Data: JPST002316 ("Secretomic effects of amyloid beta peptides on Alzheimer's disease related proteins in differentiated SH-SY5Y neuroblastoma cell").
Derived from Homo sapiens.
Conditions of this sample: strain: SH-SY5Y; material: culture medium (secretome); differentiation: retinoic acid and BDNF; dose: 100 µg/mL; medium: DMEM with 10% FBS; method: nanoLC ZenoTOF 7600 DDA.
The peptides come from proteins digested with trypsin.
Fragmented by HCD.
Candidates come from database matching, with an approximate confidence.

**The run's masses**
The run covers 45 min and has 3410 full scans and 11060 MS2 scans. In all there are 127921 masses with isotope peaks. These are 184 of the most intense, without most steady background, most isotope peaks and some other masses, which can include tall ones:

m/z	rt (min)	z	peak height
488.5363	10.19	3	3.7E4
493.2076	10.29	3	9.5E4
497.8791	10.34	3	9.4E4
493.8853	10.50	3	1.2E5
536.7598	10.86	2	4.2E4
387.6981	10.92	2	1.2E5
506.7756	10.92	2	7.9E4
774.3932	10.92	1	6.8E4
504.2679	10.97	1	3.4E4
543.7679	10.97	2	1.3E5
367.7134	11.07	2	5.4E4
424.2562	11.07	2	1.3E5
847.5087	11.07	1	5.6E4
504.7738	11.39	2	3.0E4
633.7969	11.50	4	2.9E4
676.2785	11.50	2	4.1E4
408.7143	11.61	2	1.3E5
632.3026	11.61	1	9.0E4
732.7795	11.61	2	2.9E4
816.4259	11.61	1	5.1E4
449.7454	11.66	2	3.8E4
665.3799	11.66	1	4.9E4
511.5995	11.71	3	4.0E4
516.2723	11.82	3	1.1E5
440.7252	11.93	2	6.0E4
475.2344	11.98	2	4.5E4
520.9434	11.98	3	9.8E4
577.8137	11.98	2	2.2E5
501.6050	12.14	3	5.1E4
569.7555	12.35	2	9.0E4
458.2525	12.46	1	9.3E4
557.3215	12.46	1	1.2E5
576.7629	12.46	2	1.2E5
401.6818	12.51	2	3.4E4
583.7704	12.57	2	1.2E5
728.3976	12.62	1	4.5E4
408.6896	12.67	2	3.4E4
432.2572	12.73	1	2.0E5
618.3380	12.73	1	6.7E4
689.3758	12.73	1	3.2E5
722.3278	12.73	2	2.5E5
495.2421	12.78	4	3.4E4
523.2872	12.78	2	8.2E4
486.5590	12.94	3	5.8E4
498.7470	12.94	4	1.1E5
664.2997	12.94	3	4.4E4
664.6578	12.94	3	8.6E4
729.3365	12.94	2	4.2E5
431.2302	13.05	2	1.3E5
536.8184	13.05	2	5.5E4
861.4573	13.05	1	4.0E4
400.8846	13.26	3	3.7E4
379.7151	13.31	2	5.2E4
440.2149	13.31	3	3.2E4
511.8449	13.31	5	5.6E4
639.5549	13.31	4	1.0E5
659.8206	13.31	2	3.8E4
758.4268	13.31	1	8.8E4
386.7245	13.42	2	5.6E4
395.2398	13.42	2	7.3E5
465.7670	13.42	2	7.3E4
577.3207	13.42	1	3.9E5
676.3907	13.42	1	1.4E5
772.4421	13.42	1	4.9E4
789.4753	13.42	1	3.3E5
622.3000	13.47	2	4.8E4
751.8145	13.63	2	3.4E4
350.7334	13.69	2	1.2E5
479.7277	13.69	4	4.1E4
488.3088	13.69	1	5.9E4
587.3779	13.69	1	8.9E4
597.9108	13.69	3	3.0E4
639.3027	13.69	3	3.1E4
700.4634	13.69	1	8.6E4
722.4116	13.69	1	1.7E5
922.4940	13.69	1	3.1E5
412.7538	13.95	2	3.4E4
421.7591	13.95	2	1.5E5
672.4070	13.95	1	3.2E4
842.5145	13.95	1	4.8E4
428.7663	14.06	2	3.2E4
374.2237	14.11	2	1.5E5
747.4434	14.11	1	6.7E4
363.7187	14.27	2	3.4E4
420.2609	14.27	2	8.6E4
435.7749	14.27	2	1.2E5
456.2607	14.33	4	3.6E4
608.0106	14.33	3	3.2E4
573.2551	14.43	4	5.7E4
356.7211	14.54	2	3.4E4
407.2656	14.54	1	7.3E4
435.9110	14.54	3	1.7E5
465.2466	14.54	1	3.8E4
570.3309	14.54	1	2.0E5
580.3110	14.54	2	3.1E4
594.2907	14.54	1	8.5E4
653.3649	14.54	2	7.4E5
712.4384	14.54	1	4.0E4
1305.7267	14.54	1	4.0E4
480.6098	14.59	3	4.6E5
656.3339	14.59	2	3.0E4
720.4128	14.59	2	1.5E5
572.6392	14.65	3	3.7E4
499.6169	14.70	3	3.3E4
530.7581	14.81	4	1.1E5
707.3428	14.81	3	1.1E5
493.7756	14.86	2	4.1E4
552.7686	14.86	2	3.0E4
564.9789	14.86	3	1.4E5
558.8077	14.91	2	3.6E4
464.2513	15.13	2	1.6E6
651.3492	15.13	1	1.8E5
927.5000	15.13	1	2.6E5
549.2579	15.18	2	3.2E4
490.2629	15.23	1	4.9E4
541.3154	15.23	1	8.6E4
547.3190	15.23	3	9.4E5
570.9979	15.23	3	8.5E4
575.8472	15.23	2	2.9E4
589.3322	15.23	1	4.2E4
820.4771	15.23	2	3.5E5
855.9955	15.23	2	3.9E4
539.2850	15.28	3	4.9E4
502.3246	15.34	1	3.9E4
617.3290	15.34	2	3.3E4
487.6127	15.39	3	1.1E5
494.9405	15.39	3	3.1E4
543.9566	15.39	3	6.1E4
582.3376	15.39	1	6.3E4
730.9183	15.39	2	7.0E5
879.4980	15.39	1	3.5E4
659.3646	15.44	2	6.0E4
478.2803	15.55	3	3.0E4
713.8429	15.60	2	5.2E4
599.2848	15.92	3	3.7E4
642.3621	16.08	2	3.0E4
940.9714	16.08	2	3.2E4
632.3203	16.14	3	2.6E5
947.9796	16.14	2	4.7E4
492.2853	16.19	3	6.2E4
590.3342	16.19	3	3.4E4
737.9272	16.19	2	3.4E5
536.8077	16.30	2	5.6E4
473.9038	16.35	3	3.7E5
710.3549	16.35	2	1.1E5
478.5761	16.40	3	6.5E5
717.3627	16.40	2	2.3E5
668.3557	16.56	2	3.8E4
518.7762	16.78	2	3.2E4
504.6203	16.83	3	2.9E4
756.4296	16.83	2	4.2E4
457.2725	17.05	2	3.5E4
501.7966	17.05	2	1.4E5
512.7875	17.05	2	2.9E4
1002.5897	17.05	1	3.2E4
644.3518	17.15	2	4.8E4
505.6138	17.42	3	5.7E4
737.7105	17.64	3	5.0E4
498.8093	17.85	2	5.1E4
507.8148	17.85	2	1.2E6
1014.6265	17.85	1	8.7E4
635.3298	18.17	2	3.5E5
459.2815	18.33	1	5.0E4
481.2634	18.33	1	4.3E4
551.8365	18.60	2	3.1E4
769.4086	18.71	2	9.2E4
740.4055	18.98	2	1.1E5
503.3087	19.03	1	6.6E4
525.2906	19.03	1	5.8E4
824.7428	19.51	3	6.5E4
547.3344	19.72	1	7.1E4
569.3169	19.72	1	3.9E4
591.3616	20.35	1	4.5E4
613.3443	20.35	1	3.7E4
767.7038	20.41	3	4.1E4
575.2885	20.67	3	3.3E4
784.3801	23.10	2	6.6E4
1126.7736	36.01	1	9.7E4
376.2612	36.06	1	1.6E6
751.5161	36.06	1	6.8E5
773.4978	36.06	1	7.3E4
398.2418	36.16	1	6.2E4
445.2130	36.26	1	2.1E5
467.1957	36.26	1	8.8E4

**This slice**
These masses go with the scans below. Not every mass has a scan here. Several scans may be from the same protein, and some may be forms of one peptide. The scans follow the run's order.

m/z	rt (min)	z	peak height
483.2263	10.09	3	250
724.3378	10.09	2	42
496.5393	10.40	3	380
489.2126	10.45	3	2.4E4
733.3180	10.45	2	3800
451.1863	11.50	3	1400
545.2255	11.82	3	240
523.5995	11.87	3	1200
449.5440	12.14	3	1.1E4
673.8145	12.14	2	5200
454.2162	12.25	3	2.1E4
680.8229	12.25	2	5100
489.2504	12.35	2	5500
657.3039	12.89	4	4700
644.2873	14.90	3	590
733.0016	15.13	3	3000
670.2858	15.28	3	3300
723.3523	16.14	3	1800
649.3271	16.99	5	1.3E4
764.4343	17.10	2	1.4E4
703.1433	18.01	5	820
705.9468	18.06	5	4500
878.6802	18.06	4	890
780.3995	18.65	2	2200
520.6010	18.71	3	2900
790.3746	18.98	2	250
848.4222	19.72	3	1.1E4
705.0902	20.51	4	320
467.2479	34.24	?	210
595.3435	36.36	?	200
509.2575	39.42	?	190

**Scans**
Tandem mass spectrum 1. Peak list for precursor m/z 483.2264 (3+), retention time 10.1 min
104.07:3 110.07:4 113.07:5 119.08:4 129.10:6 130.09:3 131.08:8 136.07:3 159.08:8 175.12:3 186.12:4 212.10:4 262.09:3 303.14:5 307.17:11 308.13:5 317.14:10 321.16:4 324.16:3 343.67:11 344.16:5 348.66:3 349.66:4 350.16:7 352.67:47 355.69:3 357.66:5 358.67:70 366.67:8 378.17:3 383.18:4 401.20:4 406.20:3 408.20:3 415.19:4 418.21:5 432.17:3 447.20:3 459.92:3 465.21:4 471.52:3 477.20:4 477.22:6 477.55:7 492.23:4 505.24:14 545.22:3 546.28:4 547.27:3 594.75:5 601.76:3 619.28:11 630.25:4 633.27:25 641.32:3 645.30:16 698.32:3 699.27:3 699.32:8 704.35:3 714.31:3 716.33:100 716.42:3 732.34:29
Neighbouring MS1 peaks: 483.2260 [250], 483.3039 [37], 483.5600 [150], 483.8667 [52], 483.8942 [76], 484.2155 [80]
Fragment matches:
m/z 175.12: y1
m/z 418.21: y3
m/z 505.24: y4
m/z 619.28: y5
m/z 716.33: y6
m/z 358.67: y6^2+
m/z 408.20: y7^2+
m/z 645.30: y11^2+
m/z 159.08: b2
m/z 633.27: b6
m/z 317.14: b6^2+
m/z 732.34: b7
m/z 366.67: b7^2+
m/z 415.19: b8^2+
m/z 698.32: y6-18
m/z 699.32: y6-17
m/z 349.66: y6-18^2+
m/z 350.16: y6-17^2+
m/z 308.13: b6-18^2+
m/z 714.31: b7-18
m/z 357.66: b7-18^2+
m/z 477.22: parent-18^3+
m/z 477.55: parent-17^3+
m/z 212.10: internal PN
Proposed sequence: GTGKEC[Carbamidomethyl]VPNSNER
Match confidence: high

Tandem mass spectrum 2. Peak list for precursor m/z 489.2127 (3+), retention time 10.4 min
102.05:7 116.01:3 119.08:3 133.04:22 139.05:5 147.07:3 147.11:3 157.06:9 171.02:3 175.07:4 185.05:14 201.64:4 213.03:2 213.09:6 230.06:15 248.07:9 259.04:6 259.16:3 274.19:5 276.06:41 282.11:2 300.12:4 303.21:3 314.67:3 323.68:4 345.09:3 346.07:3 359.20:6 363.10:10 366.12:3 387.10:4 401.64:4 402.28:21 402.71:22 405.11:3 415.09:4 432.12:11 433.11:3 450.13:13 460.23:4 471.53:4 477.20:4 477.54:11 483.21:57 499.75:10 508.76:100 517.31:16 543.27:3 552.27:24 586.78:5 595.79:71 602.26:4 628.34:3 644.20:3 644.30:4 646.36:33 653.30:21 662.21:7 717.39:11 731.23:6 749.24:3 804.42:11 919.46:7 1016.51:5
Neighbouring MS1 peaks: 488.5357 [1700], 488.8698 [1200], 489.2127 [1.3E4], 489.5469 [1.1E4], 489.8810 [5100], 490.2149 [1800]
Fragment matches:
m/z 147.11: y1
m/z 303.21: y2
m/z 402.28: y3
m/z 201.64: y3^2+
m/z 517.31: y4
m/z 259.16: y4^2+
m/z 646.36: y5
m/z 323.68: y5^2+
m/z 717.39: y6
m/z 359.20: y6^2+
m/z 804.42: y7
m/z 402.71: y7^2+
m/z 919.46: y8
m/z 460.23: y8^2+
m/z 1016.51: y9
m/z 508.76: y9^2+
m/z 552.27: y10^2+
m/z 595.79: y11^2+
m/z 653.30: y12^2+
m/z 276.06: b2
m/z 363.10: b3
m/z 450.13: b4
m/z 662.21: b6
m/z 749.24: b7
m/z 628.34: y5-18
m/z 314.67: y5-18^2+
m/z 499.75: y9-18^2+
m/z 543.27: y10-18^2+
m/z 586.78: y11-18^2+
m/z 644.30: y12-18^2+
m/z 345.09: b3-18
m/z 432.12: b4-18
m/z 644.20: b6-18
m/z 731.23: b7-18
m/z 133.04: a1
m/z 248.07: a2
m/z 483.21: parent-18^3+
m/z 175.07: internal SS
m/z 213.09: internal PD
m/z 282.11: internal SPD-18
m/z 300.12: internal SPD
Proposed sequence: C[Carbamidomethyl]DSSPDSAEDVRK
Match confidence: high

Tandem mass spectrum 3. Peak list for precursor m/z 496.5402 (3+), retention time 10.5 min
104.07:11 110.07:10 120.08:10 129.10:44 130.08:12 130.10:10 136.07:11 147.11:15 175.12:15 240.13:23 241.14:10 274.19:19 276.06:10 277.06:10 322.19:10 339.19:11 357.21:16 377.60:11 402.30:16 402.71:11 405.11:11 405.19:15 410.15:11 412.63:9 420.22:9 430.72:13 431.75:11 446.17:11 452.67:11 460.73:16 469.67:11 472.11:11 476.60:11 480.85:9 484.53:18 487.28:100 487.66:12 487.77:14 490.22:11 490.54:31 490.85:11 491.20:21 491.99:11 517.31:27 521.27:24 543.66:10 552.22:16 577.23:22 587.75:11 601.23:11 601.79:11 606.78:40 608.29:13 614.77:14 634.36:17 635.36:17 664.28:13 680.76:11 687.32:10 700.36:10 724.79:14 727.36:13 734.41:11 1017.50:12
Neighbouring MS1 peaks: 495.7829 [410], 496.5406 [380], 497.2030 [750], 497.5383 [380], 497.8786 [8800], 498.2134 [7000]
Fragment matches:
m/z 147.11: y1
m/z 517.31: y4
m/z 402.71: y7^2+
m/z 606.78: y11^2+
m/z 664.28: y12^2+
m/z 276.06: b2
m/z 129.10: y1-18
m/z 700.36: y6-17
m/z 490.54: parent-18^3+
m/z 490.85: parent-17^3+
Proposed sequence: C[Carbamidomethyl]DSSPDSAEDVRK with a sodium ion in place of a proton (+21.982 Da); the site is not settled
Match confidence: low

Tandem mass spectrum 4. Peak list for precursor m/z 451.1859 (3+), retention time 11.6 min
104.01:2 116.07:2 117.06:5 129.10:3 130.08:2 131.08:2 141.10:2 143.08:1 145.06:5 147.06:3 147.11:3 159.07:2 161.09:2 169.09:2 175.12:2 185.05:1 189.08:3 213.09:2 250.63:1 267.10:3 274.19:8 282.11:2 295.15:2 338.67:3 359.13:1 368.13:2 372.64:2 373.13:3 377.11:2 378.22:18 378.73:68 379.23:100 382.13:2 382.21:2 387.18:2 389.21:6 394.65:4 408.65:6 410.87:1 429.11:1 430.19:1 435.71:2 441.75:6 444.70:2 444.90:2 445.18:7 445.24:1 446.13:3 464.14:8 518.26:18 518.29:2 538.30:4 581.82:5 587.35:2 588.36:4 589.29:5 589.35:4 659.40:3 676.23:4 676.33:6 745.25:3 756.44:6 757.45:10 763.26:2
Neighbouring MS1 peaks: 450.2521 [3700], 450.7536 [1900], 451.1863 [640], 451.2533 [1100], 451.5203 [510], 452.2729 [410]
Fragment matches: none made
Proposed sequence: no confident match

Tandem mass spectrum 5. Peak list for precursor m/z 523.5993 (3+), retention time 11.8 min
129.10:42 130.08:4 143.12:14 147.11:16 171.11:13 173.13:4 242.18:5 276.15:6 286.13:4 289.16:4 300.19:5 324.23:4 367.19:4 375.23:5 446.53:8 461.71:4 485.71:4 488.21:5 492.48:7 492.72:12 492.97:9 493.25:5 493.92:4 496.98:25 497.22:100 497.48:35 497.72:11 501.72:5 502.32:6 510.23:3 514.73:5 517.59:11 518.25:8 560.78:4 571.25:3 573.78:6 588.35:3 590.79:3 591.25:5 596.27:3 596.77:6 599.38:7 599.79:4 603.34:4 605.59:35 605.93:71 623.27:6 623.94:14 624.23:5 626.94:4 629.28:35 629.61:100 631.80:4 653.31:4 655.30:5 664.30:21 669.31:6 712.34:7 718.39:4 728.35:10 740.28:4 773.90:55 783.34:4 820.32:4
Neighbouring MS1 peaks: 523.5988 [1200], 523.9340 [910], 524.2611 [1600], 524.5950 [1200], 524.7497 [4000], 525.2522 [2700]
Fragment matches: none made
Proposed sequence: not identified

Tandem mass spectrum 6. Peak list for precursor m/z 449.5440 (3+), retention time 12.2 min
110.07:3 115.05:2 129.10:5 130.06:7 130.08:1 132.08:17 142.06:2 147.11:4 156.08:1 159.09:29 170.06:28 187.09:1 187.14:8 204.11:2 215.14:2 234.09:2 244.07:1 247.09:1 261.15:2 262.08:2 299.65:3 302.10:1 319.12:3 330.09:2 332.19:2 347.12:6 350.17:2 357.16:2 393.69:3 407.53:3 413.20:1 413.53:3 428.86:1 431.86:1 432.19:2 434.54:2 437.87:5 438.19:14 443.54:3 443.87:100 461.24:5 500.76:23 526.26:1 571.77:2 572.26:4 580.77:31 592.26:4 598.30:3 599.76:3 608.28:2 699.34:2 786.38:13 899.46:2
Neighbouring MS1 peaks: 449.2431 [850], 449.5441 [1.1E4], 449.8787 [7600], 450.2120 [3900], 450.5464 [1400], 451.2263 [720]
Fragment matches:
m/z 147.11: y1
m/z 261.15: y2
m/z 332.19: y3
m/z 461.24: y4
m/z 598.30: y5
m/z 299.65: y5^2+
m/z 699.34: y6
m/z 350.17: y6^2+
m/z 786.38: y7
m/z 393.69: y7^2+
m/z 899.46: y8
m/z 500.76: y9^2+
m/z 580.77: y10^2+
m/z 347.12: b2
m/z 129.10: y1-18
m/z 571.77: y10-18^2+
m/z 572.26: y10-17^2+
m/z 592.26: b10-17^2+
m/z 319.12: a2
m/z 443.54: parent-18^3+
m/z 443.87: parent-17^3+
m/z 187.14: internal TI-28
m/z 215.14: internal TI
m/z 234.09: internal C[Carbamidomethyl]T-28
m/z 244.07: internal C[Carbamidomethyl]T-18
m/z 262.08: internal C[Carbamidomethyl]T
m/z 110.07: immonium H
m/z 159.09: immonium W
Proposed sequence: WC[Carbamidomethyl]TISTHEANK
Match confidence: high

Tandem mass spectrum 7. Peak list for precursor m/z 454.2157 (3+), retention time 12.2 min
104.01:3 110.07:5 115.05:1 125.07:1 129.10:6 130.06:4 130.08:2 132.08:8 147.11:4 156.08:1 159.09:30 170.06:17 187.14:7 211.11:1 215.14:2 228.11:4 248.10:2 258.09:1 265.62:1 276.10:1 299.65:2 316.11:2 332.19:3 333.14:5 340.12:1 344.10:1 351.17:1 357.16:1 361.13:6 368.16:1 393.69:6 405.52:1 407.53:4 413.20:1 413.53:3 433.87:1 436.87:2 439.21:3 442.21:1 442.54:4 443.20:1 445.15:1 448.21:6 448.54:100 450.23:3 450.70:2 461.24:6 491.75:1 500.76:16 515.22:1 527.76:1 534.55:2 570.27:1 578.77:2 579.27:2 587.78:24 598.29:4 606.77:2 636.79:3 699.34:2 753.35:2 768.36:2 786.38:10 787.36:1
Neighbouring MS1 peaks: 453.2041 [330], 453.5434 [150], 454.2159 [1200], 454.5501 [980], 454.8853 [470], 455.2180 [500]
Against scan 6, this peptide measures about 14.02 Da heavier. Recurring here: scan 6's y3, y4, y5, y5^2+, y6, y7, y7^2+ and y9^2+. Shifted by that mass, divided by the ion's charge: scan 6's b2 to 361.13, y10^2+ to 587.78.
Fragment matches:
m/z 147.11: y1
m/z 332.19: y3
m/z 461.24: y4
m/z 598.29: y5
m/z 299.65: y5^2+
m/z 699.34: y6
m/z 786.38: y7
m/z 393.69: y7^2+
m/z 450.23: y8^2+
m/z 500.76: y9^2+
m/z 587.78: y10^2+
m/z 361.13: b2
m/z 450.70: b7^2+
m/z 515.22: b8^2+
m/z 130.08: y1-17
m/z 768.36: y7-18
m/z 491.75: y9-18^2+
m/z 578.77: y10-18^2+
m/z 579.27: y10-17^2+
m/z 333.14: a2
m/z 448.21: parent-18^3+
m/z 448.54: parent-17^3+
m/z 187.14: internal TI-28
m/z 215.14: internal TI
m/z 248.10: internal C[Propionamide]T-28
m/z 258.09: internal C[Propionamide]T-18
m/z 276.10: internal C[Propionamide]T
m/z 368.16: internal THE
m/z 110.07: immonium H
m/z 159.09: immonium W
Proposed sequence: WC[Propionamide]TISTHEANK
Match confidence: fairly high

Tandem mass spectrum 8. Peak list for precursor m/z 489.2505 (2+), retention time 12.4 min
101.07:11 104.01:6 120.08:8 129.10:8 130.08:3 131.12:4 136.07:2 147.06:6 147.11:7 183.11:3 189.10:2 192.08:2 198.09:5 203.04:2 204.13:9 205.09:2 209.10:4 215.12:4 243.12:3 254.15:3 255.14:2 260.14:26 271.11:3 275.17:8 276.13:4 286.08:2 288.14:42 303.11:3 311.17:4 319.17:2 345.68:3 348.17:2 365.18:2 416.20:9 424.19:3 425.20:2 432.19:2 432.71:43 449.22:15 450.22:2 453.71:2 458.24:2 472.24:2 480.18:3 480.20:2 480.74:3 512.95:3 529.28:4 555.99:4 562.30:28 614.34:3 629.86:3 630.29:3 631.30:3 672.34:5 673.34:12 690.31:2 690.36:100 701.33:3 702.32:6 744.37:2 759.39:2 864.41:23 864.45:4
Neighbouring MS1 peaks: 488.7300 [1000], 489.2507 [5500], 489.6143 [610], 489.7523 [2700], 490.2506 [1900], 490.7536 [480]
Fragment matches: none made
Proposed sequence: unassigned

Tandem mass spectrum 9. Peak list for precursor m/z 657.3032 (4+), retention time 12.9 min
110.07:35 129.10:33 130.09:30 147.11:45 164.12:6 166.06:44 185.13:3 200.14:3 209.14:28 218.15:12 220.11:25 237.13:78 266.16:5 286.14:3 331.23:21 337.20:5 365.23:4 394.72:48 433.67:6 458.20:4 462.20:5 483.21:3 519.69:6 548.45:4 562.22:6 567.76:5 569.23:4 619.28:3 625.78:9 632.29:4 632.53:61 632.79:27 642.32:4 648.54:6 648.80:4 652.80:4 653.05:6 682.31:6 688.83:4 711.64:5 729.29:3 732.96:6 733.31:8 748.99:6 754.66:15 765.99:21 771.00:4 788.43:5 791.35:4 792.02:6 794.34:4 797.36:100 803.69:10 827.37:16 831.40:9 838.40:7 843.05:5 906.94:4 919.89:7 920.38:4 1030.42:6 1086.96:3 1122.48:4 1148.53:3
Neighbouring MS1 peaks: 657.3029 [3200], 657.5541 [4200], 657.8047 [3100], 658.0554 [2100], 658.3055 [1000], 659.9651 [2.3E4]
Fragment matches: none made
Proposed sequence: none found

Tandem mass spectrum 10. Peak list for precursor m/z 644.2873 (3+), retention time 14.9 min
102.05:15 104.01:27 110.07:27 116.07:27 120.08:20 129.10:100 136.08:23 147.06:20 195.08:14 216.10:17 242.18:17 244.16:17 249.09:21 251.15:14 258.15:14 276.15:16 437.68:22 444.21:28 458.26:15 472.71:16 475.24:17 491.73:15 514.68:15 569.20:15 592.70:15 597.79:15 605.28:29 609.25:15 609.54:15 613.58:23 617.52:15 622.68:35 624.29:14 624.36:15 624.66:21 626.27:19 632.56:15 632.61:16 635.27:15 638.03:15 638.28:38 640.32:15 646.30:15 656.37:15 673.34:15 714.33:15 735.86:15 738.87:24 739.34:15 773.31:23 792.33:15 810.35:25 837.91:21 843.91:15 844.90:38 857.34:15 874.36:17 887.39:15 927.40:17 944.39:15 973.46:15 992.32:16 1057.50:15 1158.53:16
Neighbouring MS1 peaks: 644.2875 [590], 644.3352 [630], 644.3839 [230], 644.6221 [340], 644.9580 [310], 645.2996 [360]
Fragment matches:
m/z 626.27: y4
m/z 773.31: y5
m/z 874.36: y6
m/z 437.68: y6^2+
m/z 887.39: b8
m/z 944.39: b9
m/z 1057.50: b10
m/z 1158.53: b11
m/z 609.25: y4-17
m/z 857.34: y6-17
m/z 927.40: b9-17
m/z 638.28: parent-18^3+
m/z 102.05: immonium E
m/z 136.08: immonium Y
Proposed sequence: TPENYPNAGLTM[Oxidation]NYC[Carbamidomethyl]R[Methyl]
Match confidence: very low

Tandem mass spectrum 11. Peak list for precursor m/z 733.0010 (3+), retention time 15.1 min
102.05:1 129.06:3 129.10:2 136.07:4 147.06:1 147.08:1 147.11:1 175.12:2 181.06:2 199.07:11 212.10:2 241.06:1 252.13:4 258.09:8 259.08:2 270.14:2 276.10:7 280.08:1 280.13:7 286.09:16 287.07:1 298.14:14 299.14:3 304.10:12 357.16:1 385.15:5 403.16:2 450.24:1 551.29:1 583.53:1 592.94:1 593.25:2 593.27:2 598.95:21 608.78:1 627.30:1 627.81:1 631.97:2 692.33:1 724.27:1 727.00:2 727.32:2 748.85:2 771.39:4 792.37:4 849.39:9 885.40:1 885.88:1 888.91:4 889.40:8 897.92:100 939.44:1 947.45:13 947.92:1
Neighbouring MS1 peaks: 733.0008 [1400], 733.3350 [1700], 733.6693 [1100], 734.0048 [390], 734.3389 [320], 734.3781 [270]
Fragment matches:
m/z 175.12: y1
m/z 450.24: y4
m/z 551.29: y5
m/z 771.39: y7
m/z 627.30: y10^2+
m/z 748.85: y12^2+
m/z 792.37: y13^2+
m/z 849.39: y14^2+
m/z 897.92: y15^2+
m/z 598.95: y15^3+
m/z 947.45: y16^2+
m/z 631.97: y16^3+
m/z 304.10: b2
m/z 403.16: b3
m/z 888.91: y15-18^2+
m/z 889.40: y15-17^2+
m/z 286.09: b2-18
m/z 385.15: b3-18
m/z 102.05: a1
m/z 276.10: a2
m/z 727.00: parent-18^3+
m/z 727.32: parent-17^3+
m/z 129.06: internal GA
m/z 299.14: internal PNS
m/z 136.07: immonium Y
m/z 627.81: y10^2+ isotope
Proposed sequence: EC[Propionamide]VPNSNERYYGYTGAFR
Match confidence: medium

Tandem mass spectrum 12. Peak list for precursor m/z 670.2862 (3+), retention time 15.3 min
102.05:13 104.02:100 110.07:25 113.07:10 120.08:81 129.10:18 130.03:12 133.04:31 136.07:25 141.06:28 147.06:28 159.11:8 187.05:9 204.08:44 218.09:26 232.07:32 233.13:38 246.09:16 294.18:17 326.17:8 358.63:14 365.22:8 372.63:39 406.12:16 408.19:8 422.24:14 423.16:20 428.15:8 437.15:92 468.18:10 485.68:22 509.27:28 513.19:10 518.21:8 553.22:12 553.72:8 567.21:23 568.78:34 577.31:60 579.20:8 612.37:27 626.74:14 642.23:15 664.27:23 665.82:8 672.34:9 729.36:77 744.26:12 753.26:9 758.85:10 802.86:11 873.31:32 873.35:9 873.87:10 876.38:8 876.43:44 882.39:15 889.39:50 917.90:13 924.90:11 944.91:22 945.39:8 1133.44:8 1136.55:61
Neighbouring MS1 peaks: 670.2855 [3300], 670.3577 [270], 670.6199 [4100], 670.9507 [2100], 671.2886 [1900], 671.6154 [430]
Fragment matches:
m/z 294.18: y2
m/z 365.22: y3
m/z 422.24: y4
m/z 509.27: y5
m/z 672.34: y6
m/z 729.36: y7
m/z 876.43: y8
m/z 1136.55: y10
m/z 568.78: y10^2+
m/z 758.85: y13^2+
m/z 889.39: y15^2+
m/z 924.90: y16^2+
m/z 232.07: b2
m/z 406.12: b3
m/z 744.26: b6
m/z 372.63: b6^2+
m/z 873.31: b7
m/z 437.15: b7^2+
m/z 485.68: b8^2+
m/z 567.21: b9^2+
m/z 129.10: y1-18
m/z 428.15: b7-18^2+
m/z 133.04: a1
m/z 204.08: a2
m/z 664.27: parent-18^3+
m/z 218.09: internal AC[Propionamide]-28
m/z 246.09: internal AC[Propionamide]
m/z 408.19: internal PYF
m/z 468.18: internal SNHE
m/z 513.19: internal C[Propionamide]SNH
m/z 102.05: immonium E
m/z 110.07: immonium H
m/z 120.08: immonium F
m/z 136.07: immonium Y
Proposed sequence: C[Carbamidomethyl]AC[Propionamide]SNHEPYFGYSGAFK
Match confidence: fairly high

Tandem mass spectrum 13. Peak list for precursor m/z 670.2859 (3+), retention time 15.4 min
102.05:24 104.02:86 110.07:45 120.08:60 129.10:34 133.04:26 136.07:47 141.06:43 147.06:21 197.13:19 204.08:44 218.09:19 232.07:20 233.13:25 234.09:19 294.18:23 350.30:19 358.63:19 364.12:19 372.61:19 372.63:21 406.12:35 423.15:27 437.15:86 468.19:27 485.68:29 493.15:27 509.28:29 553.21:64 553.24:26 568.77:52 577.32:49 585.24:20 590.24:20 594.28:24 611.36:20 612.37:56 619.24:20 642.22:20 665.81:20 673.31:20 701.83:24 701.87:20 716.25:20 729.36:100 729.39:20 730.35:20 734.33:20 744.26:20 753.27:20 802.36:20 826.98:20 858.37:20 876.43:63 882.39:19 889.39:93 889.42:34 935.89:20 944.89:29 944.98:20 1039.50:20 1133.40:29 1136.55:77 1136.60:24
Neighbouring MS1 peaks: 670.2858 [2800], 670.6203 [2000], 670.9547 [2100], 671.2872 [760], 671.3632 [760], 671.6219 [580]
Same precursor as scan 12 and at about the same time. The peaks in common include that scan's b8^2+, y2, y5, y7, y8, y10, y10^2+ and y15^2+.
Fragment matches:
m/z 294.18: y2
m/z 509.28: y5
m/z 729.36: y7
m/z 876.43: y8
m/z 1039.50: y9
m/z 1136.55: y10
m/z 568.77: y10^2+
m/z 701.83: y12^2+
m/z 802.36: y14^2+
m/z 889.39: y15^2+
m/z 232.07: b2
m/z 406.12: b3
m/z 493.15: b4
m/z 744.26: b6
m/z 372.63: b6^2+
m/z 437.15: b7^2+
m/z 485.68: b8^2+
m/z 1133.40: b9
m/z 129.10: y1-18
m/z 364.12: b6-17^2+
m/z 133.04: a1
m/z 204.08: a2
m/z 110.07: immonium H
m/z 120.08: immonium F
Proposed sequence: C[Carbamidomethyl]AC[Propionamide]SNHEPYFGYSGAFK
Match confidence: fairly high

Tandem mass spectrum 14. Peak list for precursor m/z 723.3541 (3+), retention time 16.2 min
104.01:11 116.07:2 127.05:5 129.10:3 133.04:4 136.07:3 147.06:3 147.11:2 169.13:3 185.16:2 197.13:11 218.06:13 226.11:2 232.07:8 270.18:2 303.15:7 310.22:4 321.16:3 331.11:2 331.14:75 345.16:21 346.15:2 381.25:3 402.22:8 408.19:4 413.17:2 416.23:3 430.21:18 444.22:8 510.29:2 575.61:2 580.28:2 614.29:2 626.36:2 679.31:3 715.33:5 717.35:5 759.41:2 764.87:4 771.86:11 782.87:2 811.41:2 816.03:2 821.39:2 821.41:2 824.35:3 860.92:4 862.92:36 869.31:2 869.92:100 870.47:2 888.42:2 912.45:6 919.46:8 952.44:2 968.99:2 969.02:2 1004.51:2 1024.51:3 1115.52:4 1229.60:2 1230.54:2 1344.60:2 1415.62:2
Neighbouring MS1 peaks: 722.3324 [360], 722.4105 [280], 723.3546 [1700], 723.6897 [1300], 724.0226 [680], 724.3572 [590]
Fragment matches:
m/z 147.11: y1
m/z 321.16: y2
m/z 408.19: y3
m/z 824.35: y7
m/z 952.44: y8
m/z 1115.52: y9
m/z 715.33: y12^2+
m/z 771.86: y13^2+
m/z 821.39: y14^2+
m/z 869.92: y15^2+
m/z 919.46: y16^2+
m/z 1004.51: y18^2+
m/z 218.06: b2
m/z 331.14: b3
m/z 430.21: b4
m/z 129.10: y1-18
m/z 860.92: y15-18^2+
m/z 303.15: a3
m/z 402.22: a4
m/z 717.35: parent-18^3+
m/z 169.13: internal VP-28
m/z 197.13: internal VP
m/z 270.18: internal GLV
m/z 310.22: internal LVP
m/z 381.25: internal PVLA
m/z 510.29: internal PVLAE
m/z 136.07: immonium Y
Proposed sequence: C[Carbamidomethyl]GLVPVLAENYKTEGESC[Propionamide]K
Match confidence: fairly high

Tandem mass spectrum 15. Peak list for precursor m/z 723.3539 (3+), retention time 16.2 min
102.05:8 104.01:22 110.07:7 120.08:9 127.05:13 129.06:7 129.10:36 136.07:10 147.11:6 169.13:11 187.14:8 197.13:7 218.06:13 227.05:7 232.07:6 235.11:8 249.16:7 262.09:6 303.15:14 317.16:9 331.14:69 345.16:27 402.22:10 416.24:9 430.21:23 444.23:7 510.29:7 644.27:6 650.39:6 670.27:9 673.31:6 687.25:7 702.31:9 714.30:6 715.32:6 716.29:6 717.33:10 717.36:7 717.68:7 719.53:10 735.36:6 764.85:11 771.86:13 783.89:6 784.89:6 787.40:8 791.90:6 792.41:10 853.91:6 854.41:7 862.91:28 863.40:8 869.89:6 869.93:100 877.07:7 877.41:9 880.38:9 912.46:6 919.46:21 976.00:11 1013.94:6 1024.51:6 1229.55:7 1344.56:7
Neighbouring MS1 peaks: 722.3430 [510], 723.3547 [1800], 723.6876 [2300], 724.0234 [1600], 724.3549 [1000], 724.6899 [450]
Fragment matches:
m/z 147.11: y1
m/z 1229.55: y10
m/z 715.32: y12^2+
m/z 771.86: y13^2+
m/z 869.93: y15^2+
m/z 919.46: y16^2+
m/z 976.00: y17^2+
m/z 218.06: b2
m/z 331.14: b3
m/z 430.21: b4
m/z 303.15: a3
m/z 402.22: a4
m/z 717.68: parent-17^3+
m/z 510.29: internal PVLAE
m/z 136.07: immonium Y
Proposed sequence: C[Carbamidomethyl]GLVPVLAENYKTE[Methyl]GESC[Carbamidomethyl]K
Match confidence: very low
Runners-up: C[Carbamidomethyl]GLVPVLAENYKTEGE[Methyl]SC[Carbamidomethyl]K, very low; C[Carbamidomethyl]GLVPVLAENYK[Methyl]TEGESC[Carbamidomethyl]K, very low

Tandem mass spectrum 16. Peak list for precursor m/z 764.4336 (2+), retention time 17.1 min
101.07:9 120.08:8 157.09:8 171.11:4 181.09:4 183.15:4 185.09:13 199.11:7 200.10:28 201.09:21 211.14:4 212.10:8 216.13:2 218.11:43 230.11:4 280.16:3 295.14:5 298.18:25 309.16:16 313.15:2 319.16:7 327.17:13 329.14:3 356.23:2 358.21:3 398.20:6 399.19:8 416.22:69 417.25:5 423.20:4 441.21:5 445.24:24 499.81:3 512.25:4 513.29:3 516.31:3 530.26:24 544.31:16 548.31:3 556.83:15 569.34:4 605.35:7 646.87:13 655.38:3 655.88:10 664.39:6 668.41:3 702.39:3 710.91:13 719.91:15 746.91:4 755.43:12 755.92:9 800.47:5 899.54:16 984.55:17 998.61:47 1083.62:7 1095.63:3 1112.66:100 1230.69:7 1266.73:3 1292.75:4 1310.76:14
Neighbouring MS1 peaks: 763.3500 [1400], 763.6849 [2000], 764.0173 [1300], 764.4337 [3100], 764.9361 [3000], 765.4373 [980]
Fragment matches: none made
Proposed sequence: no peptide assigned

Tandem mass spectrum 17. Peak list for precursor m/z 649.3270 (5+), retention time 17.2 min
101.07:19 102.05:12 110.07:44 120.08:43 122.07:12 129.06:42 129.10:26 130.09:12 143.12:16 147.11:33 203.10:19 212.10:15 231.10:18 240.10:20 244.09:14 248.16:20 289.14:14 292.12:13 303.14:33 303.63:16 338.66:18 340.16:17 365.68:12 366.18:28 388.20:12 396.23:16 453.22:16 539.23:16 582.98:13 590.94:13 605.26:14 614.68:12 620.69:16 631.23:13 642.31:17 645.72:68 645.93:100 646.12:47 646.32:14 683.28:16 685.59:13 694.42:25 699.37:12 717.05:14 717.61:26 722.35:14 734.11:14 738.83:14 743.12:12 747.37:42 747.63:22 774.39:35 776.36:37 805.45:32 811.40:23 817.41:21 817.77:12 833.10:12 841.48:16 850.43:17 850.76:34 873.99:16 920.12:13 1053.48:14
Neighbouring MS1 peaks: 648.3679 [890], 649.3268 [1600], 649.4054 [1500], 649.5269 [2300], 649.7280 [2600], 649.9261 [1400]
Fragment matches: none made
Proposed sequence: no confident match

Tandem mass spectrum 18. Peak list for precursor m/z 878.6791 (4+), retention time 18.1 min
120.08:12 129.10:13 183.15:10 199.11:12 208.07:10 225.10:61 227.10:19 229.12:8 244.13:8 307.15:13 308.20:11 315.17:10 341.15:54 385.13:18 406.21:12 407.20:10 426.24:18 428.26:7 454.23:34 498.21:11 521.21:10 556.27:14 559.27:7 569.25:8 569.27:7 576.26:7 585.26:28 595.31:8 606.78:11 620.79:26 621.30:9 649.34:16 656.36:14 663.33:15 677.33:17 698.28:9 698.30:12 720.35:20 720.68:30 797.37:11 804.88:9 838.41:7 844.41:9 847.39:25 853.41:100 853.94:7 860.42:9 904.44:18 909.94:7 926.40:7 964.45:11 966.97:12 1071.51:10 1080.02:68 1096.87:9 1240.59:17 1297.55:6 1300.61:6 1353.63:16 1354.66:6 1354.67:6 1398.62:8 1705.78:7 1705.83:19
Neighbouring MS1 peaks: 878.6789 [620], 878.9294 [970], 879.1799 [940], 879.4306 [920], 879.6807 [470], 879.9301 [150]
Fragment matches:
m/z 307.15: y2
m/z 406.21: y3
m/z 649.34: y5
m/z 964.45: y8
m/z 556.27: y9^2+
m/z 1297.55: y11
m/z 1398.62: y12
m/z 804.88: y14^2+
m/z 1705.83: y15
m/z 853.41: y15^2+
m/z 569.27: y15^3+
m/z 909.94: y16^2+
m/z 966.97: y17^2+
m/z 1080.02: y19^2+
m/z 720.35: y19^3+
m/z 225.10: b2
m/z 385.13: b3
m/z 498.21: b4
m/z 569.25: b5
m/z 698.30: b6
m/z 797.37: b7
m/z 926.40: b8
m/z 585.26: b10^2+
m/z 1240.59: b11
m/z 620.79: b11^2+
m/z 1353.63: b12
m/z 677.33: b12^2+
m/z 847.39: b15^2+
m/z 844.41: y15-18^2+
m/z 1071.51: y19-17^2+
m/z 576.26: b10-18^2+
m/z 229.12: internal EV
m/z 308.20: internal LPP
m/z 315.17: internal KDA
m/z 341.15: internal PEN
m/z 454.23: internal IPEN
m/z 595.31: internal PPLTAD
m/z 120.08: immonium F
m/z 720.68: y19^3+ isotope
Proposed sequence: SHC[Carbamidomethyl]IAEVEKDAIPENLPPLTADFAEDKDVC[Carbamidomethyl]K
Match confidence: high

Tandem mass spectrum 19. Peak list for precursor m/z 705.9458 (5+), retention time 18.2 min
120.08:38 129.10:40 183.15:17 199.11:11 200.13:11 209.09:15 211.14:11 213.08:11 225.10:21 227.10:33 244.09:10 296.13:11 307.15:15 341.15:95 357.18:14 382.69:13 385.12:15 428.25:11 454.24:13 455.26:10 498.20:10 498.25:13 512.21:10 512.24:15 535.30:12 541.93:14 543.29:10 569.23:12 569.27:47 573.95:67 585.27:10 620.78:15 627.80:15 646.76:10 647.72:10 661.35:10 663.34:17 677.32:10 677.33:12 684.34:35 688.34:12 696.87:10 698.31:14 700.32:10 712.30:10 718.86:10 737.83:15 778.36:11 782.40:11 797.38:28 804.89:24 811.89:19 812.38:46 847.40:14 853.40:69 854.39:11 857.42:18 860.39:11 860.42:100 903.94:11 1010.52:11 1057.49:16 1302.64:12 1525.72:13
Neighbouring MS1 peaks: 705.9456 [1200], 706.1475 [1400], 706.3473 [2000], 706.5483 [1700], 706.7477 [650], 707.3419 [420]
Fragment matches:
m/z 663.34: y5
m/z 1525.72: y13
m/z 811.89: y14^2+
m/z 860.42: y15^2+
m/z 573.95: y15^3+
m/z 225.10: b2
m/z 385.12: b3
m/z 498.20: b4
m/z 585.27: b10^2+
m/z 620.78: b11^2+
m/z 677.33: b12^2+
m/z 847.40: b15^2+
m/z 903.94: b16^2+
m/z 698.31: y12-17^2+
m/z 341.15: internal PEN
m/z 357.18: internal ENL
m/z 428.25: internal KDAI
m/z 120.08: immonium F
Proposed sequence: SHC[Carbamidomethyl]IAEVEKDAIPENLPPLTADFAEDKDVC[Propionamide]K
Match confidence: very low

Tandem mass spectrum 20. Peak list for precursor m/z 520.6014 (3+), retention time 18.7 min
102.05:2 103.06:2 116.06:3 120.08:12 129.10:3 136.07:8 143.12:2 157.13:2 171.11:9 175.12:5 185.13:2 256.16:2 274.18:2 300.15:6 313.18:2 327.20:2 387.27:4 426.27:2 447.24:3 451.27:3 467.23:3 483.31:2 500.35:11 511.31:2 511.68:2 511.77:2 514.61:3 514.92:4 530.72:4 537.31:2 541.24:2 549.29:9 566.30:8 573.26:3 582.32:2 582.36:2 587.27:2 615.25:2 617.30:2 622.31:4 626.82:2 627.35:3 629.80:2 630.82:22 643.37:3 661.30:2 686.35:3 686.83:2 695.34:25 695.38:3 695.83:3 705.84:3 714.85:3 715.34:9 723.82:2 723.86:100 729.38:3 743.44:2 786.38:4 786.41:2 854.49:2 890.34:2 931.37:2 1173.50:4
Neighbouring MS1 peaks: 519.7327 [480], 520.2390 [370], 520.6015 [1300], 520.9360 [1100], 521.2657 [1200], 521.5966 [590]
Fragment matches:
m/z 175.12: y1
m/z 451.27: y3
m/z 566.30: y4
m/z 786.38: y6
m/z 467.23: y7^2+
m/z 617.30: y10^2+
m/z 723.86: y13^2+
m/z 185.13: b2
m/z 256.16: b3
m/z 327.20: b4
m/z 426.27: b5
m/z 627.35: b7
m/z 714.85: y13-18^2+
m/z 715.34: y13-17^2+
m/z 157.13: a2
m/z 514.61: parent-18^3+
m/z 514.92: parent-17^3+
m/z 143.12: internal AV-28
m/z 171.11: internal AV
m/z 313.18: internal AAAV
m/z 120.08: immonium F
Proposed sequence: LAAAVSNFGYDLYR
Match confidence: high

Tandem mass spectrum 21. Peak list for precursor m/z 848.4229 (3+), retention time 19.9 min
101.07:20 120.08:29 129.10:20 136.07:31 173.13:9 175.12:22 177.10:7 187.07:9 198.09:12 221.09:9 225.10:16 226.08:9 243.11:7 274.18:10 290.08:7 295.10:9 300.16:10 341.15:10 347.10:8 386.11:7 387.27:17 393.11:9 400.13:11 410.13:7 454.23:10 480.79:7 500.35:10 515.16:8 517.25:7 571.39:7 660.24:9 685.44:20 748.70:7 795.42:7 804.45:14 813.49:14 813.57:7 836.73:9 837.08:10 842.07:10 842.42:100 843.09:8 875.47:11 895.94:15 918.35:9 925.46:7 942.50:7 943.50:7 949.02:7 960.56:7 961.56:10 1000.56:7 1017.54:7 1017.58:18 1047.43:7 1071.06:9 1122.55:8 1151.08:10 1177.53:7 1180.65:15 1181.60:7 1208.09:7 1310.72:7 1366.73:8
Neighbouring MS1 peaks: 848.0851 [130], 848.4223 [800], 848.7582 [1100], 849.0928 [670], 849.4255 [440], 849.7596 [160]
Fragment matches: none made
Proposed sequence: no reliable match

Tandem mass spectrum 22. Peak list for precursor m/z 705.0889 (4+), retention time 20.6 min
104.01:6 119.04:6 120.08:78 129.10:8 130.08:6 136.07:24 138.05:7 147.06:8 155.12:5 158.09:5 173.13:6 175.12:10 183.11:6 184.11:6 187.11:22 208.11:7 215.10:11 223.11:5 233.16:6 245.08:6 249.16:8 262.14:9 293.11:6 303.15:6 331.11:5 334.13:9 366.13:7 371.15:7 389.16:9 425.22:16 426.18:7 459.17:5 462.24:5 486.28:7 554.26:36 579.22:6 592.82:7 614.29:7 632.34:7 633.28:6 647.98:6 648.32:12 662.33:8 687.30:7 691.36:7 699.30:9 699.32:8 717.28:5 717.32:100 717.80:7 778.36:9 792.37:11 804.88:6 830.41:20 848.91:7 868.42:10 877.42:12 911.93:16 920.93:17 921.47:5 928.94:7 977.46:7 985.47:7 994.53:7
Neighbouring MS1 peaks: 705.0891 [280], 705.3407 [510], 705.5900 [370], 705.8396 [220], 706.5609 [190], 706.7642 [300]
Fragment matches:
m/z 175.12: y1
m/z 425.22: y3
m/z 554.26: y4
m/z 717.32: y5
m/z 830.41: y6
m/z 977.46: y7
m/z 868.42: y21^3+
m/z 215.10: b2
m/z 389.16: b3
m/z 792.37: b13^2+
m/z 848.91: b14^2+
m/z 877.42: b15^2+
m/z 920.93: b16^2+
m/z 614.29: b16^3+
m/z 158.09: y1-17
m/z 699.30: y5-18
m/z 371.15: b3-18
m/z 911.93: b16-18^2+
m/z 985.47: b17-18^2+
m/z 187.11: a2
m/z 293.11: internal YE
m/z 303.15: internal C[Propionamide]K
m/z 462.24: internal KDAF
m/z 120.08: immonium F
m/z 136.07: immonium Y
Proposed sequence: DVC[Propionamide]KNYQEAKDAFLGSFLYEYSR
Match confidence: medium

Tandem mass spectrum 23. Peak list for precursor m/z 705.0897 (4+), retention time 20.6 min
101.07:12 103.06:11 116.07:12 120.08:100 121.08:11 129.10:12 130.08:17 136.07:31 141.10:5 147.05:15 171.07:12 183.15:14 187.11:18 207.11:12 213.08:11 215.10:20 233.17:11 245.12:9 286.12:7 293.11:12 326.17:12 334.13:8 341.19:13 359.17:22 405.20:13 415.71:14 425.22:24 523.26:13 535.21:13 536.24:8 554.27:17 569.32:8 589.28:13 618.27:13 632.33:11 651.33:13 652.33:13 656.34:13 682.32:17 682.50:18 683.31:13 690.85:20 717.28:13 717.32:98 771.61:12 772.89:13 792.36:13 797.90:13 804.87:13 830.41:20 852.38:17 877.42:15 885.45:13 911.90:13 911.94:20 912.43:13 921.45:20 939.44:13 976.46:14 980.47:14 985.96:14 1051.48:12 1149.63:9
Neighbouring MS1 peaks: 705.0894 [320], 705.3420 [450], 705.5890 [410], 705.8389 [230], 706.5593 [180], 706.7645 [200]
Fragment matches:
m/z 425.22: y3
m/z 554.27: y4
m/z 717.32: y5
m/z 359.17: y5^2+
m/z 830.41: y6
m/z 415.71: y6^2+
m/z 215.10: b2
m/z 683.31: b11^2+
m/z 792.36: b13^2+
m/z 877.42: b15^2+
m/z 245.12: y2-17
m/z 536.24: y4-18
m/z 911.94: b16-18^2+
m/z 912.43: b16-17^2+
m/z 985.96: b17-17^2+
m/z 187.11: a2
m/z 120.08: immonium F
m/z 136.07: immonium Y
Proposed sequence: DVC[Carbamidomethyl]KNYQE[Methyl]AKDAFLGSFLYEYSR
Match confidence: very low
Runners-up: DVC[Carbamidomethyl]KNYQEAKD[Methyl]AFLGSFLYEYSR, very low; DVC[Carbamidomethyl]K[Methyl]NYQEAKDAFLGSFLYEYSR, very low; DVC[Carbamidomethyl]KNYQEAK[Methyl]DAFLGSFLYEYSR, very low

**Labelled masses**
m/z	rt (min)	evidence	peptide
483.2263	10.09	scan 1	GTGKEC[Carbamidomethyl]VPNSNER
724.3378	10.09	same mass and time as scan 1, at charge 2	GTGKEC[Carbamidomethyl]VPNSNER
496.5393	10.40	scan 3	C[Carbamidomethyl]DSSPDSAEDVRK + a sodium ion in place of a proton (+21.982 Da) (site open) (only a guess)
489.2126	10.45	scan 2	C[Carbamidomethyl]DSSPDSAEDVRK
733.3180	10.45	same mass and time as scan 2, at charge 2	C[Carbamidomethyl]DSSPDSAEDVRK
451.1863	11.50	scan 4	not assigned
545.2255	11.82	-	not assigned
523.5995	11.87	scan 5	not assigned
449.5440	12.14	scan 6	WC[Carbamidomethyl]TISTHEANK
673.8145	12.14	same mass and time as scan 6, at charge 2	WC[Carbamidomethyl]TISTHEANK
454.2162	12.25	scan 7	WC[Propionamide]TISTHEANK
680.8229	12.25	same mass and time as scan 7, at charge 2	WC[Propionamide]TISTHEANK
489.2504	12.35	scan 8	not assigned
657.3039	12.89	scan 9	not assigned
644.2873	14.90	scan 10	TPENYPNAGLTM[Oxidation]NYC[Carbamidomethyl]R[Methyl] (only a guess)
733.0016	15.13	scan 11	EC[Propionamide]VPNSNERYYGYTGAFR (uncertain)
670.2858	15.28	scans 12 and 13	C[Carbamidomethyl]AC[Propionamide]SNHEPYFGYSGAFK
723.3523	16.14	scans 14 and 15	C[Carbamidomethyl]GLVPVLAENYKTEGESC[Propionamide]K
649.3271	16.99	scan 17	not assigned
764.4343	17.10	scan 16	not assigned
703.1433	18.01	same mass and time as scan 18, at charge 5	SHC[Carbamidomethyl]IAEVEKDAIPENLPPLTADFAEDKDVC[Carbamidomethyl]K
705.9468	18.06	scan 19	SHC[Carbamidomethyl]IAEVEKDAIPENLPPLTADFAEDKDVC[Propionamide]K (only a guess)
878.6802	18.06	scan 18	SHC[Carbamidomethyl]IAEVEKDAIPENLPPLTADFAEDKDVC[Carbamidomethyl]K
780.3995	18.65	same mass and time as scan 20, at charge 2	LAAAVSNFGYDLYR
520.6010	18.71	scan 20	LAAAVSNFGYDLYR
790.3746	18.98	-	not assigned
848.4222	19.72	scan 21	not assigned
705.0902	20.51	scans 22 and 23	DVC[Propionamide]KNYQEAKDAFLGSFLYEYSR (uncertain)
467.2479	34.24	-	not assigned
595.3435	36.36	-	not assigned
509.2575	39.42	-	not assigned